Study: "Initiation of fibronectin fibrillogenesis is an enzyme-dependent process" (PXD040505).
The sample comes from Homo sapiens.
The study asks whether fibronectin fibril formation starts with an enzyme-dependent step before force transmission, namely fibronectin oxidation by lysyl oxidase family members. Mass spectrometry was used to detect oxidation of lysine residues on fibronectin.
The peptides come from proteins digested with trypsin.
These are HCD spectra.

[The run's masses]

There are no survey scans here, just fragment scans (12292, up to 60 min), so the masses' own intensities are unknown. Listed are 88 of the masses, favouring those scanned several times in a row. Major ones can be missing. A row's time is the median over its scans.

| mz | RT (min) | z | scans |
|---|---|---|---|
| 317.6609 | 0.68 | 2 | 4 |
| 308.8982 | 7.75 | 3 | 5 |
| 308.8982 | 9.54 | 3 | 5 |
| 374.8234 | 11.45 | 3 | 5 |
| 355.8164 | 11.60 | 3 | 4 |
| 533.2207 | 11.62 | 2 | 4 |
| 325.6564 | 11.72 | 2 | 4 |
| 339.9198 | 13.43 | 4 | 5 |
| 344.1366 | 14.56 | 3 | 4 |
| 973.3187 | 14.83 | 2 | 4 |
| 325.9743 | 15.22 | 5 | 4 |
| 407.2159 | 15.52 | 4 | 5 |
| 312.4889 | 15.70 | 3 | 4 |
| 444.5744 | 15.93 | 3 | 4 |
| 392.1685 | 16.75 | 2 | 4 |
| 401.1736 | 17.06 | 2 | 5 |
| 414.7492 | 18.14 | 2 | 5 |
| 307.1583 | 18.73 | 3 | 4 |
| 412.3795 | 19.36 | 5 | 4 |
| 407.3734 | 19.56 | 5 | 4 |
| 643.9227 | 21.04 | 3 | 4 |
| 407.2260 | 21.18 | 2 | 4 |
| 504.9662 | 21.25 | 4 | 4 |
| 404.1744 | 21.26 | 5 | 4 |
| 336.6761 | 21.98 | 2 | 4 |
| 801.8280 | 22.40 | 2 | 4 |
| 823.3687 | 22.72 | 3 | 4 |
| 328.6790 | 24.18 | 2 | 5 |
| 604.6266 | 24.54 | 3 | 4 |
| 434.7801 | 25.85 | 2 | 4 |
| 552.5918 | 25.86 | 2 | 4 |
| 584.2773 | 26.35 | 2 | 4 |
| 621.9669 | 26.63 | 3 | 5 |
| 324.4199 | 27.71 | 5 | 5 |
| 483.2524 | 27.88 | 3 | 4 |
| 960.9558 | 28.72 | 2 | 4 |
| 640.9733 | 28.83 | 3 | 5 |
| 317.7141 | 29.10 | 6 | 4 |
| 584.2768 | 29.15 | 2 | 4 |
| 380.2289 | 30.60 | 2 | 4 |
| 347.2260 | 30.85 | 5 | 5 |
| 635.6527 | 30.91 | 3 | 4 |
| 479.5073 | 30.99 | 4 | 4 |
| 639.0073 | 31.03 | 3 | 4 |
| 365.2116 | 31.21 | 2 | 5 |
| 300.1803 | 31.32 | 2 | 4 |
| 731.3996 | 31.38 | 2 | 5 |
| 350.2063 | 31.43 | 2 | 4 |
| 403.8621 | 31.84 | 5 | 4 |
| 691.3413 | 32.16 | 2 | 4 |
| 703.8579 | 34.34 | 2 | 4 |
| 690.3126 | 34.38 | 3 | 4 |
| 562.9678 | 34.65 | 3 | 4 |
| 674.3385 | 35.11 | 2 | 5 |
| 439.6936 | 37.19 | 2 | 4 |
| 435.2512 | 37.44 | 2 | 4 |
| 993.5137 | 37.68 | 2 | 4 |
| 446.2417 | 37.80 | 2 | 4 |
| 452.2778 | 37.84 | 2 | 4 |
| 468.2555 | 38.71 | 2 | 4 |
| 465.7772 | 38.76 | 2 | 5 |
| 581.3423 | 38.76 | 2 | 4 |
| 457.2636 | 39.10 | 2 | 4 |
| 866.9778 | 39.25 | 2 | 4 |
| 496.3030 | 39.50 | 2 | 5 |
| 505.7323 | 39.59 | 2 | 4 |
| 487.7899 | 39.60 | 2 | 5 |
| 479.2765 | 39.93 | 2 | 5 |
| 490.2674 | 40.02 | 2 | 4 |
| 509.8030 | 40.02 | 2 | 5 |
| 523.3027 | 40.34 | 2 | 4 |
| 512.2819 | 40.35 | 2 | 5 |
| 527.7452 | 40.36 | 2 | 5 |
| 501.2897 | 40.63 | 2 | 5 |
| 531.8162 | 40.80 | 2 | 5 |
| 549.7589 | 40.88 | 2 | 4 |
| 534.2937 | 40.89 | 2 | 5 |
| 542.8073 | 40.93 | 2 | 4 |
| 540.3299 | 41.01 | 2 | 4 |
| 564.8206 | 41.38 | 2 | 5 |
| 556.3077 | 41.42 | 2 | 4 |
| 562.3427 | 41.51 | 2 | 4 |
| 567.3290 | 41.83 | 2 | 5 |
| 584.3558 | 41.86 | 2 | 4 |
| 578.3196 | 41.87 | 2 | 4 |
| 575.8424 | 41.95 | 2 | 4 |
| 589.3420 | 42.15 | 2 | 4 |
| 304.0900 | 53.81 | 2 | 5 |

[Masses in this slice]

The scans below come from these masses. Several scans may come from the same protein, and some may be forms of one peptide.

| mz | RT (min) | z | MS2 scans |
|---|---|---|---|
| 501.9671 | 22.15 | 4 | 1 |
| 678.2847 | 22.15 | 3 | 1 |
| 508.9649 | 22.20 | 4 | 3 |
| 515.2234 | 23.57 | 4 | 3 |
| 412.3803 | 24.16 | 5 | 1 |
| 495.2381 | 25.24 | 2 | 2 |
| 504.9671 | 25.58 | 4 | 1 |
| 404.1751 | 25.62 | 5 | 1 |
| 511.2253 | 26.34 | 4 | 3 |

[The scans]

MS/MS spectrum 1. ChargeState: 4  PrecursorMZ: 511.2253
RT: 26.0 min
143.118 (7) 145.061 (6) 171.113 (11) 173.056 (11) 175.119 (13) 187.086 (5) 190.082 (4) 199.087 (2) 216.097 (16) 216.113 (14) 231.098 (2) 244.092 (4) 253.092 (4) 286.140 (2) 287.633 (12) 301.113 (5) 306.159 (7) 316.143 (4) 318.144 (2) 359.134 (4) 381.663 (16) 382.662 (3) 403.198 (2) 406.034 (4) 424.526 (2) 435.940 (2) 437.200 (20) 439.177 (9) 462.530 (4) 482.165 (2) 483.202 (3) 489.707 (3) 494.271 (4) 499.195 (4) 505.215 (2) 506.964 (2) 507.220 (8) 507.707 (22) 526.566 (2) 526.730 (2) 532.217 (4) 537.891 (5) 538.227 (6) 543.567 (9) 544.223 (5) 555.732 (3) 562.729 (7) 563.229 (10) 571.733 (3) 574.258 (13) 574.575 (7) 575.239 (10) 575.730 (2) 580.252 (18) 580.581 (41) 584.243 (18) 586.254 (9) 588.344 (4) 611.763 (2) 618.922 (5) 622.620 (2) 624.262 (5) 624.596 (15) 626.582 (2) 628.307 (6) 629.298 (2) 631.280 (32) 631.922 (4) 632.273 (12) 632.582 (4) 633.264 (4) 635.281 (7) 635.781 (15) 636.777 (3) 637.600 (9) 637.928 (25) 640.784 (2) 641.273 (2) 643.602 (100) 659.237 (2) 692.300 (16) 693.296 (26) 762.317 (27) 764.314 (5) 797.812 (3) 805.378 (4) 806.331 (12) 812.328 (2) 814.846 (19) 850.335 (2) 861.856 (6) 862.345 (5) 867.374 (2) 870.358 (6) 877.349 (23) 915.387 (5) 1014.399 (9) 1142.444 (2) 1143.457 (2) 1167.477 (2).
Labelled peaks: -
Leading candidate: unidentified

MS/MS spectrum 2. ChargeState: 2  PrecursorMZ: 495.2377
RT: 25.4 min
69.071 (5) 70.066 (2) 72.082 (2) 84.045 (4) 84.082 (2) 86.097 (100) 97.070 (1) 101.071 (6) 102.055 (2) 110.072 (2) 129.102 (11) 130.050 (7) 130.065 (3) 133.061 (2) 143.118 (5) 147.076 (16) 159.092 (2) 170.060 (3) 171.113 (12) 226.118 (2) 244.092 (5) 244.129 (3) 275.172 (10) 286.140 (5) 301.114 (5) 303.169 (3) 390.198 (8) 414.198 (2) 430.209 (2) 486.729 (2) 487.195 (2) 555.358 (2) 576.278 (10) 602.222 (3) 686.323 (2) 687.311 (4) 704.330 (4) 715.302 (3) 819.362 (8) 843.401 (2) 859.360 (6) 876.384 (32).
Labelled peaks:
L/I immonium	86.10
y7	876.38
y1	147.08
b2	171.11
y4	576.28
y2	275.17
y3	390.20
y6	819.36
y1-NH3	130.05
Q immonium	101.07
y7-NH3	859.36
internal DQ	244.09
a2	143.12
b3	286.14
internal GDQ	301.11
y5-NH3	687.31
y5	704.33
Q-NH3 immonium	84.05
b6	715.30
internal DK	244.13
b4	414.20
internal GDQW	487.20
internal WDK	430.21
K-NH3 immonium	84.08
W immonium	159.09
p-NH3²⁺	486.73
y5-H2O	686.32
b7	843.40
Leading candidate: IGDQWDKQ - 0.99

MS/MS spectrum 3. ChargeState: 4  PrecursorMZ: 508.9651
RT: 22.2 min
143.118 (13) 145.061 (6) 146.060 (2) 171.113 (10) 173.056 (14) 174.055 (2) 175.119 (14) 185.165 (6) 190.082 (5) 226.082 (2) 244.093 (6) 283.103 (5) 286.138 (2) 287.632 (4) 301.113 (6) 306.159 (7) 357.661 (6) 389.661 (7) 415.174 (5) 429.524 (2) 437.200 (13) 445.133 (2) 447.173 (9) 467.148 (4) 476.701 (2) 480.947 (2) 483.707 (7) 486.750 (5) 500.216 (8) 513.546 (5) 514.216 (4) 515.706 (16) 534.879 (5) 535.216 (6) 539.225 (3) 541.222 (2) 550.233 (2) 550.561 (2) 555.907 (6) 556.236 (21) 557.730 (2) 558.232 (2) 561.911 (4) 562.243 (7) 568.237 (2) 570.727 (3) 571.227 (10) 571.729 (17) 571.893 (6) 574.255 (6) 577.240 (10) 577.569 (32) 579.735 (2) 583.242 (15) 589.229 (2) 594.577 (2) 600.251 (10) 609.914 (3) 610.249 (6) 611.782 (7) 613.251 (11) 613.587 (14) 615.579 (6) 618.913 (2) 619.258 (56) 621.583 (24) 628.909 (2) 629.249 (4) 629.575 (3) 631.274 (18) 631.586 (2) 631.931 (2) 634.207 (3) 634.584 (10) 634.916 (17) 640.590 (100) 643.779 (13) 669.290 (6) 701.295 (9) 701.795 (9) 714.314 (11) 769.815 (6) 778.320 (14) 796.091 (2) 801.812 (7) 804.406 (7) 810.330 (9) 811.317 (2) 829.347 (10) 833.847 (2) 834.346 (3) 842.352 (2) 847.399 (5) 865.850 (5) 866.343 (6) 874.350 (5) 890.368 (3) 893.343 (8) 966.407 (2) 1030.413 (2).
Labelled peaks:
y15³⁺	640.59
b10-H2O²⁺	619.26
y14³⁺	621.58
y5	631.27
y8²⁺	515.71
y13³⁺	583.24
y6	778.32
y1	175.12
internal GD	173.06
y10²⁺	643.78
a2	143.12
y3	437.20
y6-CH4SO	714.31
b2	171.11
y7-CH4SO	829.35
y9-NH3²⁺	571.23
b11²⁺	701.80
y12²⁺	810.33
y7²⁺	447.17
y11²⁺	701.30
y7	893.34
b9-NH3²⁺	562.24
y6²⁺	389.66
y12-NH3²⁺	801.81
y2	306.16
y8-CH4SO²⁺	483.71
y10-CH4SO²⁺	611.78
internal GD-CO	145.06
y4	574.26
internal DQ	244.09
internal GDQ	301.11
y6-CH4SO²⁺	357.66
y7-CH4SO²⁺	415.17
y13-NH3²⁺	865.85
y13²⁺	874.35
y4²⁺	287.63
y9-H2O²⁺	570.73
y9²⁺	579.74
b3	286.14
y8-CH4SO	966.41
y8	1030.41
y10³⁺	429.52
Leading candidate: IGDQW(diox)DKQHDM(ox)GHMMR - 0.90

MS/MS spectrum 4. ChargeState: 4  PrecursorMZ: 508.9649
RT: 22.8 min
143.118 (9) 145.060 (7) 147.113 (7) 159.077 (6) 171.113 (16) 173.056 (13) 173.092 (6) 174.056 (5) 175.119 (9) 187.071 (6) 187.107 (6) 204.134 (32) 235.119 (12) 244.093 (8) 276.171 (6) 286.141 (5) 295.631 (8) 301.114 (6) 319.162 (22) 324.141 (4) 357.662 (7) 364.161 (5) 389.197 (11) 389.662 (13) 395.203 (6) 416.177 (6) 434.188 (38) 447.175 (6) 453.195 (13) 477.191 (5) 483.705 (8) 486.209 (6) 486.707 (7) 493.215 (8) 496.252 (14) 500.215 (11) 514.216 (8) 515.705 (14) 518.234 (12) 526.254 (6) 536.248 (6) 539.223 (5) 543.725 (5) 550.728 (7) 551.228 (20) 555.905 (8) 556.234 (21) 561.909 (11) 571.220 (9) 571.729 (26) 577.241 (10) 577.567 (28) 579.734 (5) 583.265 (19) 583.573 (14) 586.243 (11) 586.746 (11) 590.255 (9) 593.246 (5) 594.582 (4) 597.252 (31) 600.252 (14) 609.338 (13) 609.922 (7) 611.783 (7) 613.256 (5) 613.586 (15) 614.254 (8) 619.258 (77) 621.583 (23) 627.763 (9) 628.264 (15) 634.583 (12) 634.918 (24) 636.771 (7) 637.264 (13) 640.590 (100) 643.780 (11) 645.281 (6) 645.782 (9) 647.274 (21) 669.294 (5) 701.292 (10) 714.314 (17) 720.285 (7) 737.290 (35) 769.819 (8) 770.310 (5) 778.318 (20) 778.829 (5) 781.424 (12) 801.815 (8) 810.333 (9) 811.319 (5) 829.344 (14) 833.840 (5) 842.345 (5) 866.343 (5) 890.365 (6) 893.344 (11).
Labelled peaks:
y15³⁺	640.59
b10-H2O²⁺	619.26
y14³⁺	621.58
y5	647.27
y6	778.32
y6-CH4SO	714.31
b2	171.11
b10²⁺	628.26
y7-CH4SO	829.34
y8²⁺	515.71
y6²⁺	389.66
y3	453.20
y7	893.34
y3-CH4SO	389.20
y10²⁺	643.78
y11²⁺	701.29
y1	175.12
y9-NH3²⁺	571.22
y12²⁺	810.33
a2	143.12
y4	590.26
y8-CH4SO²⁺	483.71
y12-NH3²⁺	801.82
b5-H2O	614.25
y4²⁺	295.63
y6-CH4SO²⁺	357.66
y10-CH4SO²⁺	611.78
y4-CH4SO	526.25
internal GDQ	301.11
y7²⁺	447.18
y11-CH4SO²⁺	669.29
b3	286.14
y9²⁺	579.73
y5²⁺	324.14
Leading candidate: IGDQW(diox)DKQHDMGHM(ox)MR - 0.45 / IGDQW(diox)DKQHDMGHMM(ox)R - 0.45

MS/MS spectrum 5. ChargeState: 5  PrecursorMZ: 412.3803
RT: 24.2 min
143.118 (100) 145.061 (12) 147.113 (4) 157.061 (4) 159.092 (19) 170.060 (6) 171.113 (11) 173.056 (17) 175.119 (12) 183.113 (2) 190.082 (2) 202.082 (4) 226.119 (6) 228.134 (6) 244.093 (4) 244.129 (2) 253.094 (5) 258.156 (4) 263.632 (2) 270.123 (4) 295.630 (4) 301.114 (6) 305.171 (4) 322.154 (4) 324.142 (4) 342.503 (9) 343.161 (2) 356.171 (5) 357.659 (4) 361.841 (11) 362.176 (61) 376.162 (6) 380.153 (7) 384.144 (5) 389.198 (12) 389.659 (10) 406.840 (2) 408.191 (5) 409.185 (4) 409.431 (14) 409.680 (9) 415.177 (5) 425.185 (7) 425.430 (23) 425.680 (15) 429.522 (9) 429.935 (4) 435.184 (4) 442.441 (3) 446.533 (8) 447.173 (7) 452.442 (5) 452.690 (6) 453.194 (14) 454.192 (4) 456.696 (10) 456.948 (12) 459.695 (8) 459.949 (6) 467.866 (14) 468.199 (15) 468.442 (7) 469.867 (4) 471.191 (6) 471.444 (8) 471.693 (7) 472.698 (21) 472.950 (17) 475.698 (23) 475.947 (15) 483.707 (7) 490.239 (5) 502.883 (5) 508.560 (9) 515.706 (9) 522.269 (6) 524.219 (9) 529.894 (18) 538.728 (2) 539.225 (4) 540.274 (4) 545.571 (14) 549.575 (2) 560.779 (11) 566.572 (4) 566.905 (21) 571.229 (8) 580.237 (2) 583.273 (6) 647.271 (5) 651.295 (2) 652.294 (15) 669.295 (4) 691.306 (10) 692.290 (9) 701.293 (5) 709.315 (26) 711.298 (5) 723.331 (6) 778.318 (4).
Compared with scan 3, this peptide measures about 25.03 Da heavier. Shared peaks include scan 3's y1, y6, y6²⁺, y7²⁺, y8²⁺, y10³⁺ and y11²⁺.
Labelled peaks:
a1	143.12
W immonium	159.09
y12³⁺	529.89
y11³⁺ 13C	468.20
y3	453.19
y11³⁺	467.87
y1	175.12
y3-CH4SO	389.20
b1	171.11
y6²⁺	389.66
y10³⁺	429.52
y11-H2O²⁺	692.29
y8²⁺	515.71
y8-CH4SO²⁺	483.71
y7²⁺	447.17
internal GDQ	301.11
b9²⁺	583.27
b2	228.13
y5	647.27
y11²⁺	701.29
y7-CH4SO²⁺	415.18
y6-CH4SO²⁺	357.66
y2-CH4SO	258.16
b4-NH3	454.19
y4²⁺	295.63
y5²⁺	324.14
y11-CH4SO²⁺	669.30
y2	322.15
y3-H2O	435.18
y6	778.32
b3	343.16
y4-CH4SO²⁺	263.63
Leading candidate: (cam)-IGDQWDKQHDMGHMM(ox)R - 0.60 / (cam)-IGDQWDKQHDMGHM(ox)MR - 0.15 / IGD(cam)QWDKQHDMGHMM(ox)R - 0.10

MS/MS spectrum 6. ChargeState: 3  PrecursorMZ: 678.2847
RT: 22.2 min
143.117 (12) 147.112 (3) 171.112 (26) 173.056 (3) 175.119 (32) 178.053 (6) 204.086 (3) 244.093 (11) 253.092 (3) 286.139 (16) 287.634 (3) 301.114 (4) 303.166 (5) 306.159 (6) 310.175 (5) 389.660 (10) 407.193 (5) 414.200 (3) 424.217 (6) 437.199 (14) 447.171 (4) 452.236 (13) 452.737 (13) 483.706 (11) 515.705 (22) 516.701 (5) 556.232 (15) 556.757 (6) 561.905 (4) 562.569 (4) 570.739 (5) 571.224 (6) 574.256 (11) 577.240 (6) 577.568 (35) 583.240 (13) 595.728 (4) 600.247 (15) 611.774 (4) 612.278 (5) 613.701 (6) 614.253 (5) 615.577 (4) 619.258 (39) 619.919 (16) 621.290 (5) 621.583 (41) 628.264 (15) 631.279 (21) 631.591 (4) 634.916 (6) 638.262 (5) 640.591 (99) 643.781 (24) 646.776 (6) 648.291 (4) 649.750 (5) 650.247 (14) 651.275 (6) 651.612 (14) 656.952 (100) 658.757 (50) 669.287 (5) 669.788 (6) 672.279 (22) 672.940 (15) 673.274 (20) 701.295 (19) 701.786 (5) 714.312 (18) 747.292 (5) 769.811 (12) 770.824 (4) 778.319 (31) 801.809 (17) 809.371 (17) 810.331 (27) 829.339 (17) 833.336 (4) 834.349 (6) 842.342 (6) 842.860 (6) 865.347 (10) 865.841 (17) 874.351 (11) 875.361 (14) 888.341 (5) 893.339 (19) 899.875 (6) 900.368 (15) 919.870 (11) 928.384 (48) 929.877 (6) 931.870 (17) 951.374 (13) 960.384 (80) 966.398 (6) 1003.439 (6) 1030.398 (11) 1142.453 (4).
Same neutral mass as scan 3, in a different charge state and at about the same time. Recurring here: scan 3's y8²⁺, y10²⁺, y11²⁺, y12²⁺, y13²⁺, y13³⁺, y14³⁺ and y15³⁺.
Labelled peaks:
p-CH4SO³⁺	656.95
y15³⁺	640.59
y15²⁺	960.38
y15-CH4SO²⁺	928.38
y14³⁺	621.58
b10-H2O²⁺	619.26
y1	175.12
y6	778.32
y12²⁺	810.33
b2	171.11
y10²⁺	643.78
p-H2O³⁺	672.28
y8²⁺	515.71
y5	631.28
y7	893.34
y11²⁺	701.30
y6-CH4SO	714.31
y14²⁺	931.87
y12-NH3²⁺	801.81
y13-NH3²⁺	865.84
y7-CH4SO	829.34
b3	286.14
b10²⁺	628.26
y3	437.20
y13³⁺	583.24
y15-H2O²⁺	951.37
a2	143.12
y13²⁺	874.35
y8	1030.40
internal DQ	244.09
y4	574.26
y8-CH4SO²⁺	483.71
y13-H2O²⁺	865.35
y6²⁺	389.66
y8-CH4SO	966.40
y9-NH3²⁺	571.22
y2	306.16
b8	1003.44
b15²⁺	929.88
y14-CH4SO²⁺	899.88
b11²⁺	701.79
b6	747.29
b5-H2O	614.25
y7²⁺	447.17
internal GDQ	301.11
internal GD	173.06
b4	414.20
y4²⁺	287.63
internal HD	253.09
Leading candidate: IGDQW(diox)DKQHDM(ox)GHMMR - 0.90

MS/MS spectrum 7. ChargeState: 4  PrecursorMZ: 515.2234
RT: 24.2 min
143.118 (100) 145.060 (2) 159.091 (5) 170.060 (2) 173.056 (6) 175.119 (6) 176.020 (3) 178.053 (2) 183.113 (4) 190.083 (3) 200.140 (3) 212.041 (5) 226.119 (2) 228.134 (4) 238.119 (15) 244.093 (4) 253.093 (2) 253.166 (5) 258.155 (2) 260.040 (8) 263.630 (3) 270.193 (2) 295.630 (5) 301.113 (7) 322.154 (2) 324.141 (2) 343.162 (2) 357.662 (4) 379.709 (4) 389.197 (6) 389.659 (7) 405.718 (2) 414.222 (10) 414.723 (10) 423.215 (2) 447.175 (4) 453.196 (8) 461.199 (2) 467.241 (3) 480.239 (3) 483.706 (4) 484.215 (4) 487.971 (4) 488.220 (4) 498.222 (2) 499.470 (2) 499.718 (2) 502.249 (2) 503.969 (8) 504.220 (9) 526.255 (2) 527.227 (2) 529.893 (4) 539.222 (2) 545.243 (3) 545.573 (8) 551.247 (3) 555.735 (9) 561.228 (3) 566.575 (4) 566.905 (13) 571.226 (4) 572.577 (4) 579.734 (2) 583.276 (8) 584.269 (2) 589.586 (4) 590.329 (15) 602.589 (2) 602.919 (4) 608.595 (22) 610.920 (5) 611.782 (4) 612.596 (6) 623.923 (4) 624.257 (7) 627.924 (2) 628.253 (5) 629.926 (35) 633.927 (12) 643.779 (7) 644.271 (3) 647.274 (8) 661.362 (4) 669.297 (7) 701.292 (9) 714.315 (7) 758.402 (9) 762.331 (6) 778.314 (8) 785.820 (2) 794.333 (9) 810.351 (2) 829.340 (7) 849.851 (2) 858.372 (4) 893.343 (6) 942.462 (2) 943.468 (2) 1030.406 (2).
Against scan 6, the neutral mass is about 25.03 Da heavier. Recurring here: that scan's y1, y6, y6²⁺, y7, y7²⁺, y8, y10²⁺ and y11²⁺. Moved by the same mass, divided by the ion's charge: scan 6's y14³⁺ to 629.93 (y15³⁺ here).
Labelled peaks:
a1	143.12
y15³⁺	629.93
y12²⁺	794.33
y11²⁺	701.29
b9²⁺	583.28
y5	647.27
y6	778.31
y3	453.20
y6-CH4SO	714.32
internal GDQ	301.11
y10²⁺	643.78
y6²⁺	389.66
y11-CH4SO²⁺	669.30
y7-CH4SO	829.34
y3-CH4SO	389.20
internal GD	173.06
y12-CH4SO²⁺	762.33
y1	175.12
y7	893.34
y14³⁺	610.92
W immonium	159.09
y4²⁺	295.63
y10-CH4SO²⁺	611.78
y13³⁺	572.58
y9-NH3²⁺	571.23
y12³⁺	529.89
internal DQ	244.09
y7²⁺	447.18
b2	228.13
y13²⁺	858.37
y6-CH4SO²⁺	357.66
y4-CH4SO²⁺	263.63
a2	200.14
b3	343.16
internal HD	253.09
internal GD-CO	145.06
y13-NH3²⁺	849.85
y4-CH4SO	526.26
y2	322.15
y12-NH3²⁺	785.82
y5²⁺	324.14
y9²⁺	579.73
y8	1030.41
y2-CH4SO	258.16
Leading candidate: (cam)-IGDQWDKQHDMGHMM(ox)R - 0.70 / (cam)-IGDQWDKQHDMGHM(ox)MR - 0.10

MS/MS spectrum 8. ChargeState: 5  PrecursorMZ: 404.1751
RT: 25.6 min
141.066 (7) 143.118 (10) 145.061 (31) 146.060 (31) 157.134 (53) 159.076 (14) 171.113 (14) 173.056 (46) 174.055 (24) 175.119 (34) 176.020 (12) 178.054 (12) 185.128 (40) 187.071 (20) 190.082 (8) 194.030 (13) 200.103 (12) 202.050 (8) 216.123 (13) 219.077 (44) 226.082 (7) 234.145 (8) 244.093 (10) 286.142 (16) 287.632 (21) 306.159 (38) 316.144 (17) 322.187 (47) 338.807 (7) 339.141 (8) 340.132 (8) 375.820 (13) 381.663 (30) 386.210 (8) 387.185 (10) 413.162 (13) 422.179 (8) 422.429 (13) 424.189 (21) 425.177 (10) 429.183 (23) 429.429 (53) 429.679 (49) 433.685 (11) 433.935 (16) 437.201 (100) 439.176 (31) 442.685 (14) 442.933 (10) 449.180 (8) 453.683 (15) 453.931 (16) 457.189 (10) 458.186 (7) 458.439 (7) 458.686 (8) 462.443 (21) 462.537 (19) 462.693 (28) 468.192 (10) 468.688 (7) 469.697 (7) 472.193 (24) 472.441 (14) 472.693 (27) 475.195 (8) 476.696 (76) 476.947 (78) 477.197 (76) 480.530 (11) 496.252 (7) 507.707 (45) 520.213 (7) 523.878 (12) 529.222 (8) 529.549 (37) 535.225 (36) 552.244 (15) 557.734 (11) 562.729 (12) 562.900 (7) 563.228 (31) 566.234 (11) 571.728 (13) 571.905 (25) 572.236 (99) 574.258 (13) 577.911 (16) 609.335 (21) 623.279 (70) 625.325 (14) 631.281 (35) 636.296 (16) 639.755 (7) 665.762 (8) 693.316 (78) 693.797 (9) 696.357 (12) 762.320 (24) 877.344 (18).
Relative to scan 3, the neutral mass is about 15.99 Da lighter. The peaks in common include that scan's b2, b3, y1, y2, y3, y4, y4²⁺ and y5. Moved by the same mass, divided by the ion's charge: scan 3's b11²⁺ to 693.80, y6 to 762.32, y6²⁺ to 381.66, y7 to 877.34, y7²⁺ to 439.18.
Labelled peaks:
y3	437.20
b7-NH3²⁺	429.68
y8²⁺	507.71
y2	306.16
y12³⁺	535.23
y5	631.28
y1	175.12
y7²⁺	439.18
y9-NH3²⁺	563.23
y6²⁺	381.66
y6	762.32
y4²⁺	287.63
y10³⁺	424.19
y11³⁺	462.54
y7	877.34
y5²⁺	316.14
b3	286.14
y13³⁺	577.91
b2	171.11
y4	574.26
y9²⁺	571.73
y9-H2O²⁺	562.73
a2	143.12
b11²⁺	693.80
y8³⁺ 13C	339.14
y8³⁺	338.81
Leading candidate: IGDQW(diox)DKQHDMGHMMR - 0.85

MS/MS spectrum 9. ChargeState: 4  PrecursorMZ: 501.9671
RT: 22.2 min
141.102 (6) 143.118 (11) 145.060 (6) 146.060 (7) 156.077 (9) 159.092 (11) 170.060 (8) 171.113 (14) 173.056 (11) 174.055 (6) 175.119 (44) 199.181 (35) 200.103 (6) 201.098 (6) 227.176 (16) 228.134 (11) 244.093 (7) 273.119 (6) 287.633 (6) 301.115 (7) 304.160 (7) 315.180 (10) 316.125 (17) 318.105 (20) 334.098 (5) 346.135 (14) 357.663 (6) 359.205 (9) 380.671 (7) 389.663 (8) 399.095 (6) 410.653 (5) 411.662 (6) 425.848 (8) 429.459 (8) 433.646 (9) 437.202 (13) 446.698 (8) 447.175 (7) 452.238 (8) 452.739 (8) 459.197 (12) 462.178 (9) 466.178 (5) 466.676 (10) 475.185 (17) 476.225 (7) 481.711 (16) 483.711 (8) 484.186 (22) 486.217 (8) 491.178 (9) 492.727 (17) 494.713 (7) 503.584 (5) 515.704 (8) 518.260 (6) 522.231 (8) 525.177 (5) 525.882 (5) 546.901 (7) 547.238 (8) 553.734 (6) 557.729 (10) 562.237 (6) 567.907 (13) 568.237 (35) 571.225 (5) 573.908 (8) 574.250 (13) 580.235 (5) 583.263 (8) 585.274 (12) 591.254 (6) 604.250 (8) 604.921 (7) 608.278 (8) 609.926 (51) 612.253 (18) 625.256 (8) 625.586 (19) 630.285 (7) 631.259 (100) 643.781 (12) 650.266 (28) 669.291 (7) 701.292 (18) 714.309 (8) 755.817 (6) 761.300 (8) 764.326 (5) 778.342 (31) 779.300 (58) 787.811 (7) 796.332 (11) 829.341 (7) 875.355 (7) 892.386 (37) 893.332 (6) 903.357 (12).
Against scan 3, this peptide measures about 27.99 Da lighter. Shared peaks include that scan's y1, y3, y4²⁺, y6²⁺, y7²⁺, y8²⁺, y10²⁺ and y11²⁺. Shifted by that mass, divided by the ion's charge: that scan's y12²⁺ to 796.33, y13³⁺ to 573.91, y14³⁺ to 612.25, y15³⁺ to 631.26.
Labelled peaks:
y15³⁺	631.26
y1	175.12
y14³⁺	612.25
y11²⁺	701.29
b2	171.11
y3	437.20
y10²⁺	643.78
W immonium	159.09
y12²⁺	796.33
a2	143.12
y6²⁺	389.66
y8²⁺	515.70
y13³⁺	573.91
y12-NH3²⁺	787.81
internal GDQ	301.12
y11-CH4SO²⁺	669.29
y7-CH4SO	829.34
y7²⁺	447.18
y4²⁺	287.63
y6-CH4SO²⁺	357.66
y9-NH3²⁺	571.23
Leading candidate: IGDQW(kyn)DKQHDM(ox)GHMMR - 0.90

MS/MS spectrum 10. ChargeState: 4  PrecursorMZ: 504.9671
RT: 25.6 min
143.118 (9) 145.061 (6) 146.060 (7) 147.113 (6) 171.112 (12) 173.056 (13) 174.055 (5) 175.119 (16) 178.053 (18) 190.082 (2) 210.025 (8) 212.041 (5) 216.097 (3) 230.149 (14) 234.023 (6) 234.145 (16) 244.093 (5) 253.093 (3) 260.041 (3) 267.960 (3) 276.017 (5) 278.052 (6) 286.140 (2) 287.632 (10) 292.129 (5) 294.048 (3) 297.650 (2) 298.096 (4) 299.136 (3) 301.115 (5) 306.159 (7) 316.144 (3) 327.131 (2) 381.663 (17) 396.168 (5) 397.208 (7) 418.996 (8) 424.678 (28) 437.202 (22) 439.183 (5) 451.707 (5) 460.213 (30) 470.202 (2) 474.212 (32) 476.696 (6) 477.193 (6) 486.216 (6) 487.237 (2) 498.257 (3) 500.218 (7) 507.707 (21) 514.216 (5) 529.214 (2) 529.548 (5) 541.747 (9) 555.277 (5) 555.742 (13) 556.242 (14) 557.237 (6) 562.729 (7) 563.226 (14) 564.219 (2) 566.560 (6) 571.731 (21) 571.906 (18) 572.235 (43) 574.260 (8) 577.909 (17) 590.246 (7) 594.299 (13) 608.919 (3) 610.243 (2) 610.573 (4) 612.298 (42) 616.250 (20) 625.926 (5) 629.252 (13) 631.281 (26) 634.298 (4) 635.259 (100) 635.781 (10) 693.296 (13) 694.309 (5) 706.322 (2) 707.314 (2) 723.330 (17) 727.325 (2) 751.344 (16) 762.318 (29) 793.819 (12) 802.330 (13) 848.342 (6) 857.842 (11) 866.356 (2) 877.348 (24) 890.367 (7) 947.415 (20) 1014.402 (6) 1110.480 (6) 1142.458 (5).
Same neutral mass as scan 8, at another charge and at about the same time. Recurring here: scan 8's y5²⁺, y6, y6²⁺, y7, y7²⁺, y8²⁺, y9²⁺ and y13³⁺.
Labelled peaks:
y15³⁺	635.26
y6	762.32
y5	631.28
y7	877.35
y3	437.20
y8²⁺	507.71
y9²⁺	571.73
y14³⁺	616.25
y13³⁺	577.91
y6²⁺	381.66
y1	175.12
y9-NH3²⁺	563.23
internal GD	173.06
y12²⁺	802.33
y11²⁺	693.30
y12-NH3²⁺	793.82
b2	171.11
y13-NH3²⁺	857.84
y10²⁺	635.78
y4²⁺	287.63
a2	143.12
y4	574.26
y9-H2O²⁺	562.73
y2	306.16
internal GD-CO	145.06
y4-NH3	557.24
y8	1014.40
y15⁴⁺	476.70
y7²⁺	439.18
internal DQ	244.09
internal GDQ	301.12
y9	1142.46
internal DQ-CO	216.10
internal HD	253.09
y5²⁺	316.14
y13²⁺	866.36
b3	286.14
Leading candidate: IGDQW(diox)DKQHDMGHMMR - 0.90

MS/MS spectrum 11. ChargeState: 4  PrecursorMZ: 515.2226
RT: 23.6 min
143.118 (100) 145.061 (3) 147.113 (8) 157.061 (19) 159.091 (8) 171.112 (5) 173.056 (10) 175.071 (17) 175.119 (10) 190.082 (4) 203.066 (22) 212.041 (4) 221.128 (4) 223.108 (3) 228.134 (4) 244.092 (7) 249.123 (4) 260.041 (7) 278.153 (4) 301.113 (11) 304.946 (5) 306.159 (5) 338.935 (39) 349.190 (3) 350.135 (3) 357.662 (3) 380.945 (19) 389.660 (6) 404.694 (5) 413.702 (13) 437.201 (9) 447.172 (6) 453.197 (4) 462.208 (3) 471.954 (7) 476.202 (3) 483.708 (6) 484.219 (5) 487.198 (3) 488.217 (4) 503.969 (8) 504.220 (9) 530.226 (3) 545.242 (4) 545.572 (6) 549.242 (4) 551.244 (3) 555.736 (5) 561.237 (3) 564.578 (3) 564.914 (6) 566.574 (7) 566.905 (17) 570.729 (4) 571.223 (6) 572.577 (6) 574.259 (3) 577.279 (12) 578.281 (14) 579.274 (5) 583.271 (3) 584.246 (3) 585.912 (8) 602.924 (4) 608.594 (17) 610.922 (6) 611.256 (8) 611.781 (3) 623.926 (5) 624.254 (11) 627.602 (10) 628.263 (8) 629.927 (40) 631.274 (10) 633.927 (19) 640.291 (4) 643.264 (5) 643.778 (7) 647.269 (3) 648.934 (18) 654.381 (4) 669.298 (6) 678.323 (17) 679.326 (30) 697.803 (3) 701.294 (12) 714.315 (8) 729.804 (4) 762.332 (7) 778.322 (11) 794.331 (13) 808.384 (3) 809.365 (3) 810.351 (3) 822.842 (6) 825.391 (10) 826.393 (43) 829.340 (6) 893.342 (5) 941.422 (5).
Labelled peaks:
a1	143.12
y15³⁺	629.93
y12²⁺	794.33
y11²⁺	701.29
internal GDQ	301.11
y6	778.32
y5	631.27
y1	175.12
y3	437.20
b11²⁺	714.32
y14³⁺ 13C	611.26
W immonium	159.09
y12-CH4SO²⁺	762.33
y10²⁺	643.78
y14³⁺	610.92
y7-CH4SO	829.34
y7²⁺	447.17
y6²⁺	389.66
y9-NH3²⁺	571.22
y11-CH4SO²⁺	669.30
y13³⁺	572.58
y7	893.34
b1	171.11
y2	306.16
y9-H2O²⁺	570.73
b2	228.13
y6-CH4SO²⁺	357.66
b9²⁺	583.27
y10-CH4SO²⁺	611.78
y4	574.26
Leading candidate: (cam)-IGDQWDKQHDM(ox)GHMMR - 0.40 / IGD(cam)QWDKQHDM(ox)GHMMR - 0.25 / IGDQWD(cam)KQHDM(ox)GHMMR - 0.10

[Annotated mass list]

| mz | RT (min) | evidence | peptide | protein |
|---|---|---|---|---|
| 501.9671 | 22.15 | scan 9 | IGDQW(kyn)DKQHDM(ox)GHMMR | FN1 |
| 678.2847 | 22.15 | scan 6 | IGDQW(diox)DKQHDM(ox)GHMMR | FN1 |
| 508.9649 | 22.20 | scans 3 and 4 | IGDQW(diox)DKQHDM(ox)GHMMR | FN1 |
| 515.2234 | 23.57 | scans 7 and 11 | (cam)-IGDQWDKQHDMGHMM(ox)R (uncertain) | FN1, if the peptide is right |
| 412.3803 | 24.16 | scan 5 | (cam)-IGDQWDKQHDMGHMM(ox)R (site uncertain) | FN1 |
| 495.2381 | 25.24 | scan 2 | IGDQWDKQ | FN1 |
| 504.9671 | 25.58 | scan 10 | IGDQW(diox)DKQHDMGHMMR | FN1 |
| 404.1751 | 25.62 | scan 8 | IGDQW(diox)DKQHDMGHMMR | FN1 |
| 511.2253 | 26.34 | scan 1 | unassigned | - |

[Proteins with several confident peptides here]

- Scans 2, 3, 4, 5, 6, 8, 9 and 10: 2 peptides of Fibronectin (FN1, P02751). These scans cover residues 480-495 of its 2477 residues. Scans 7 and 11 may belong here too.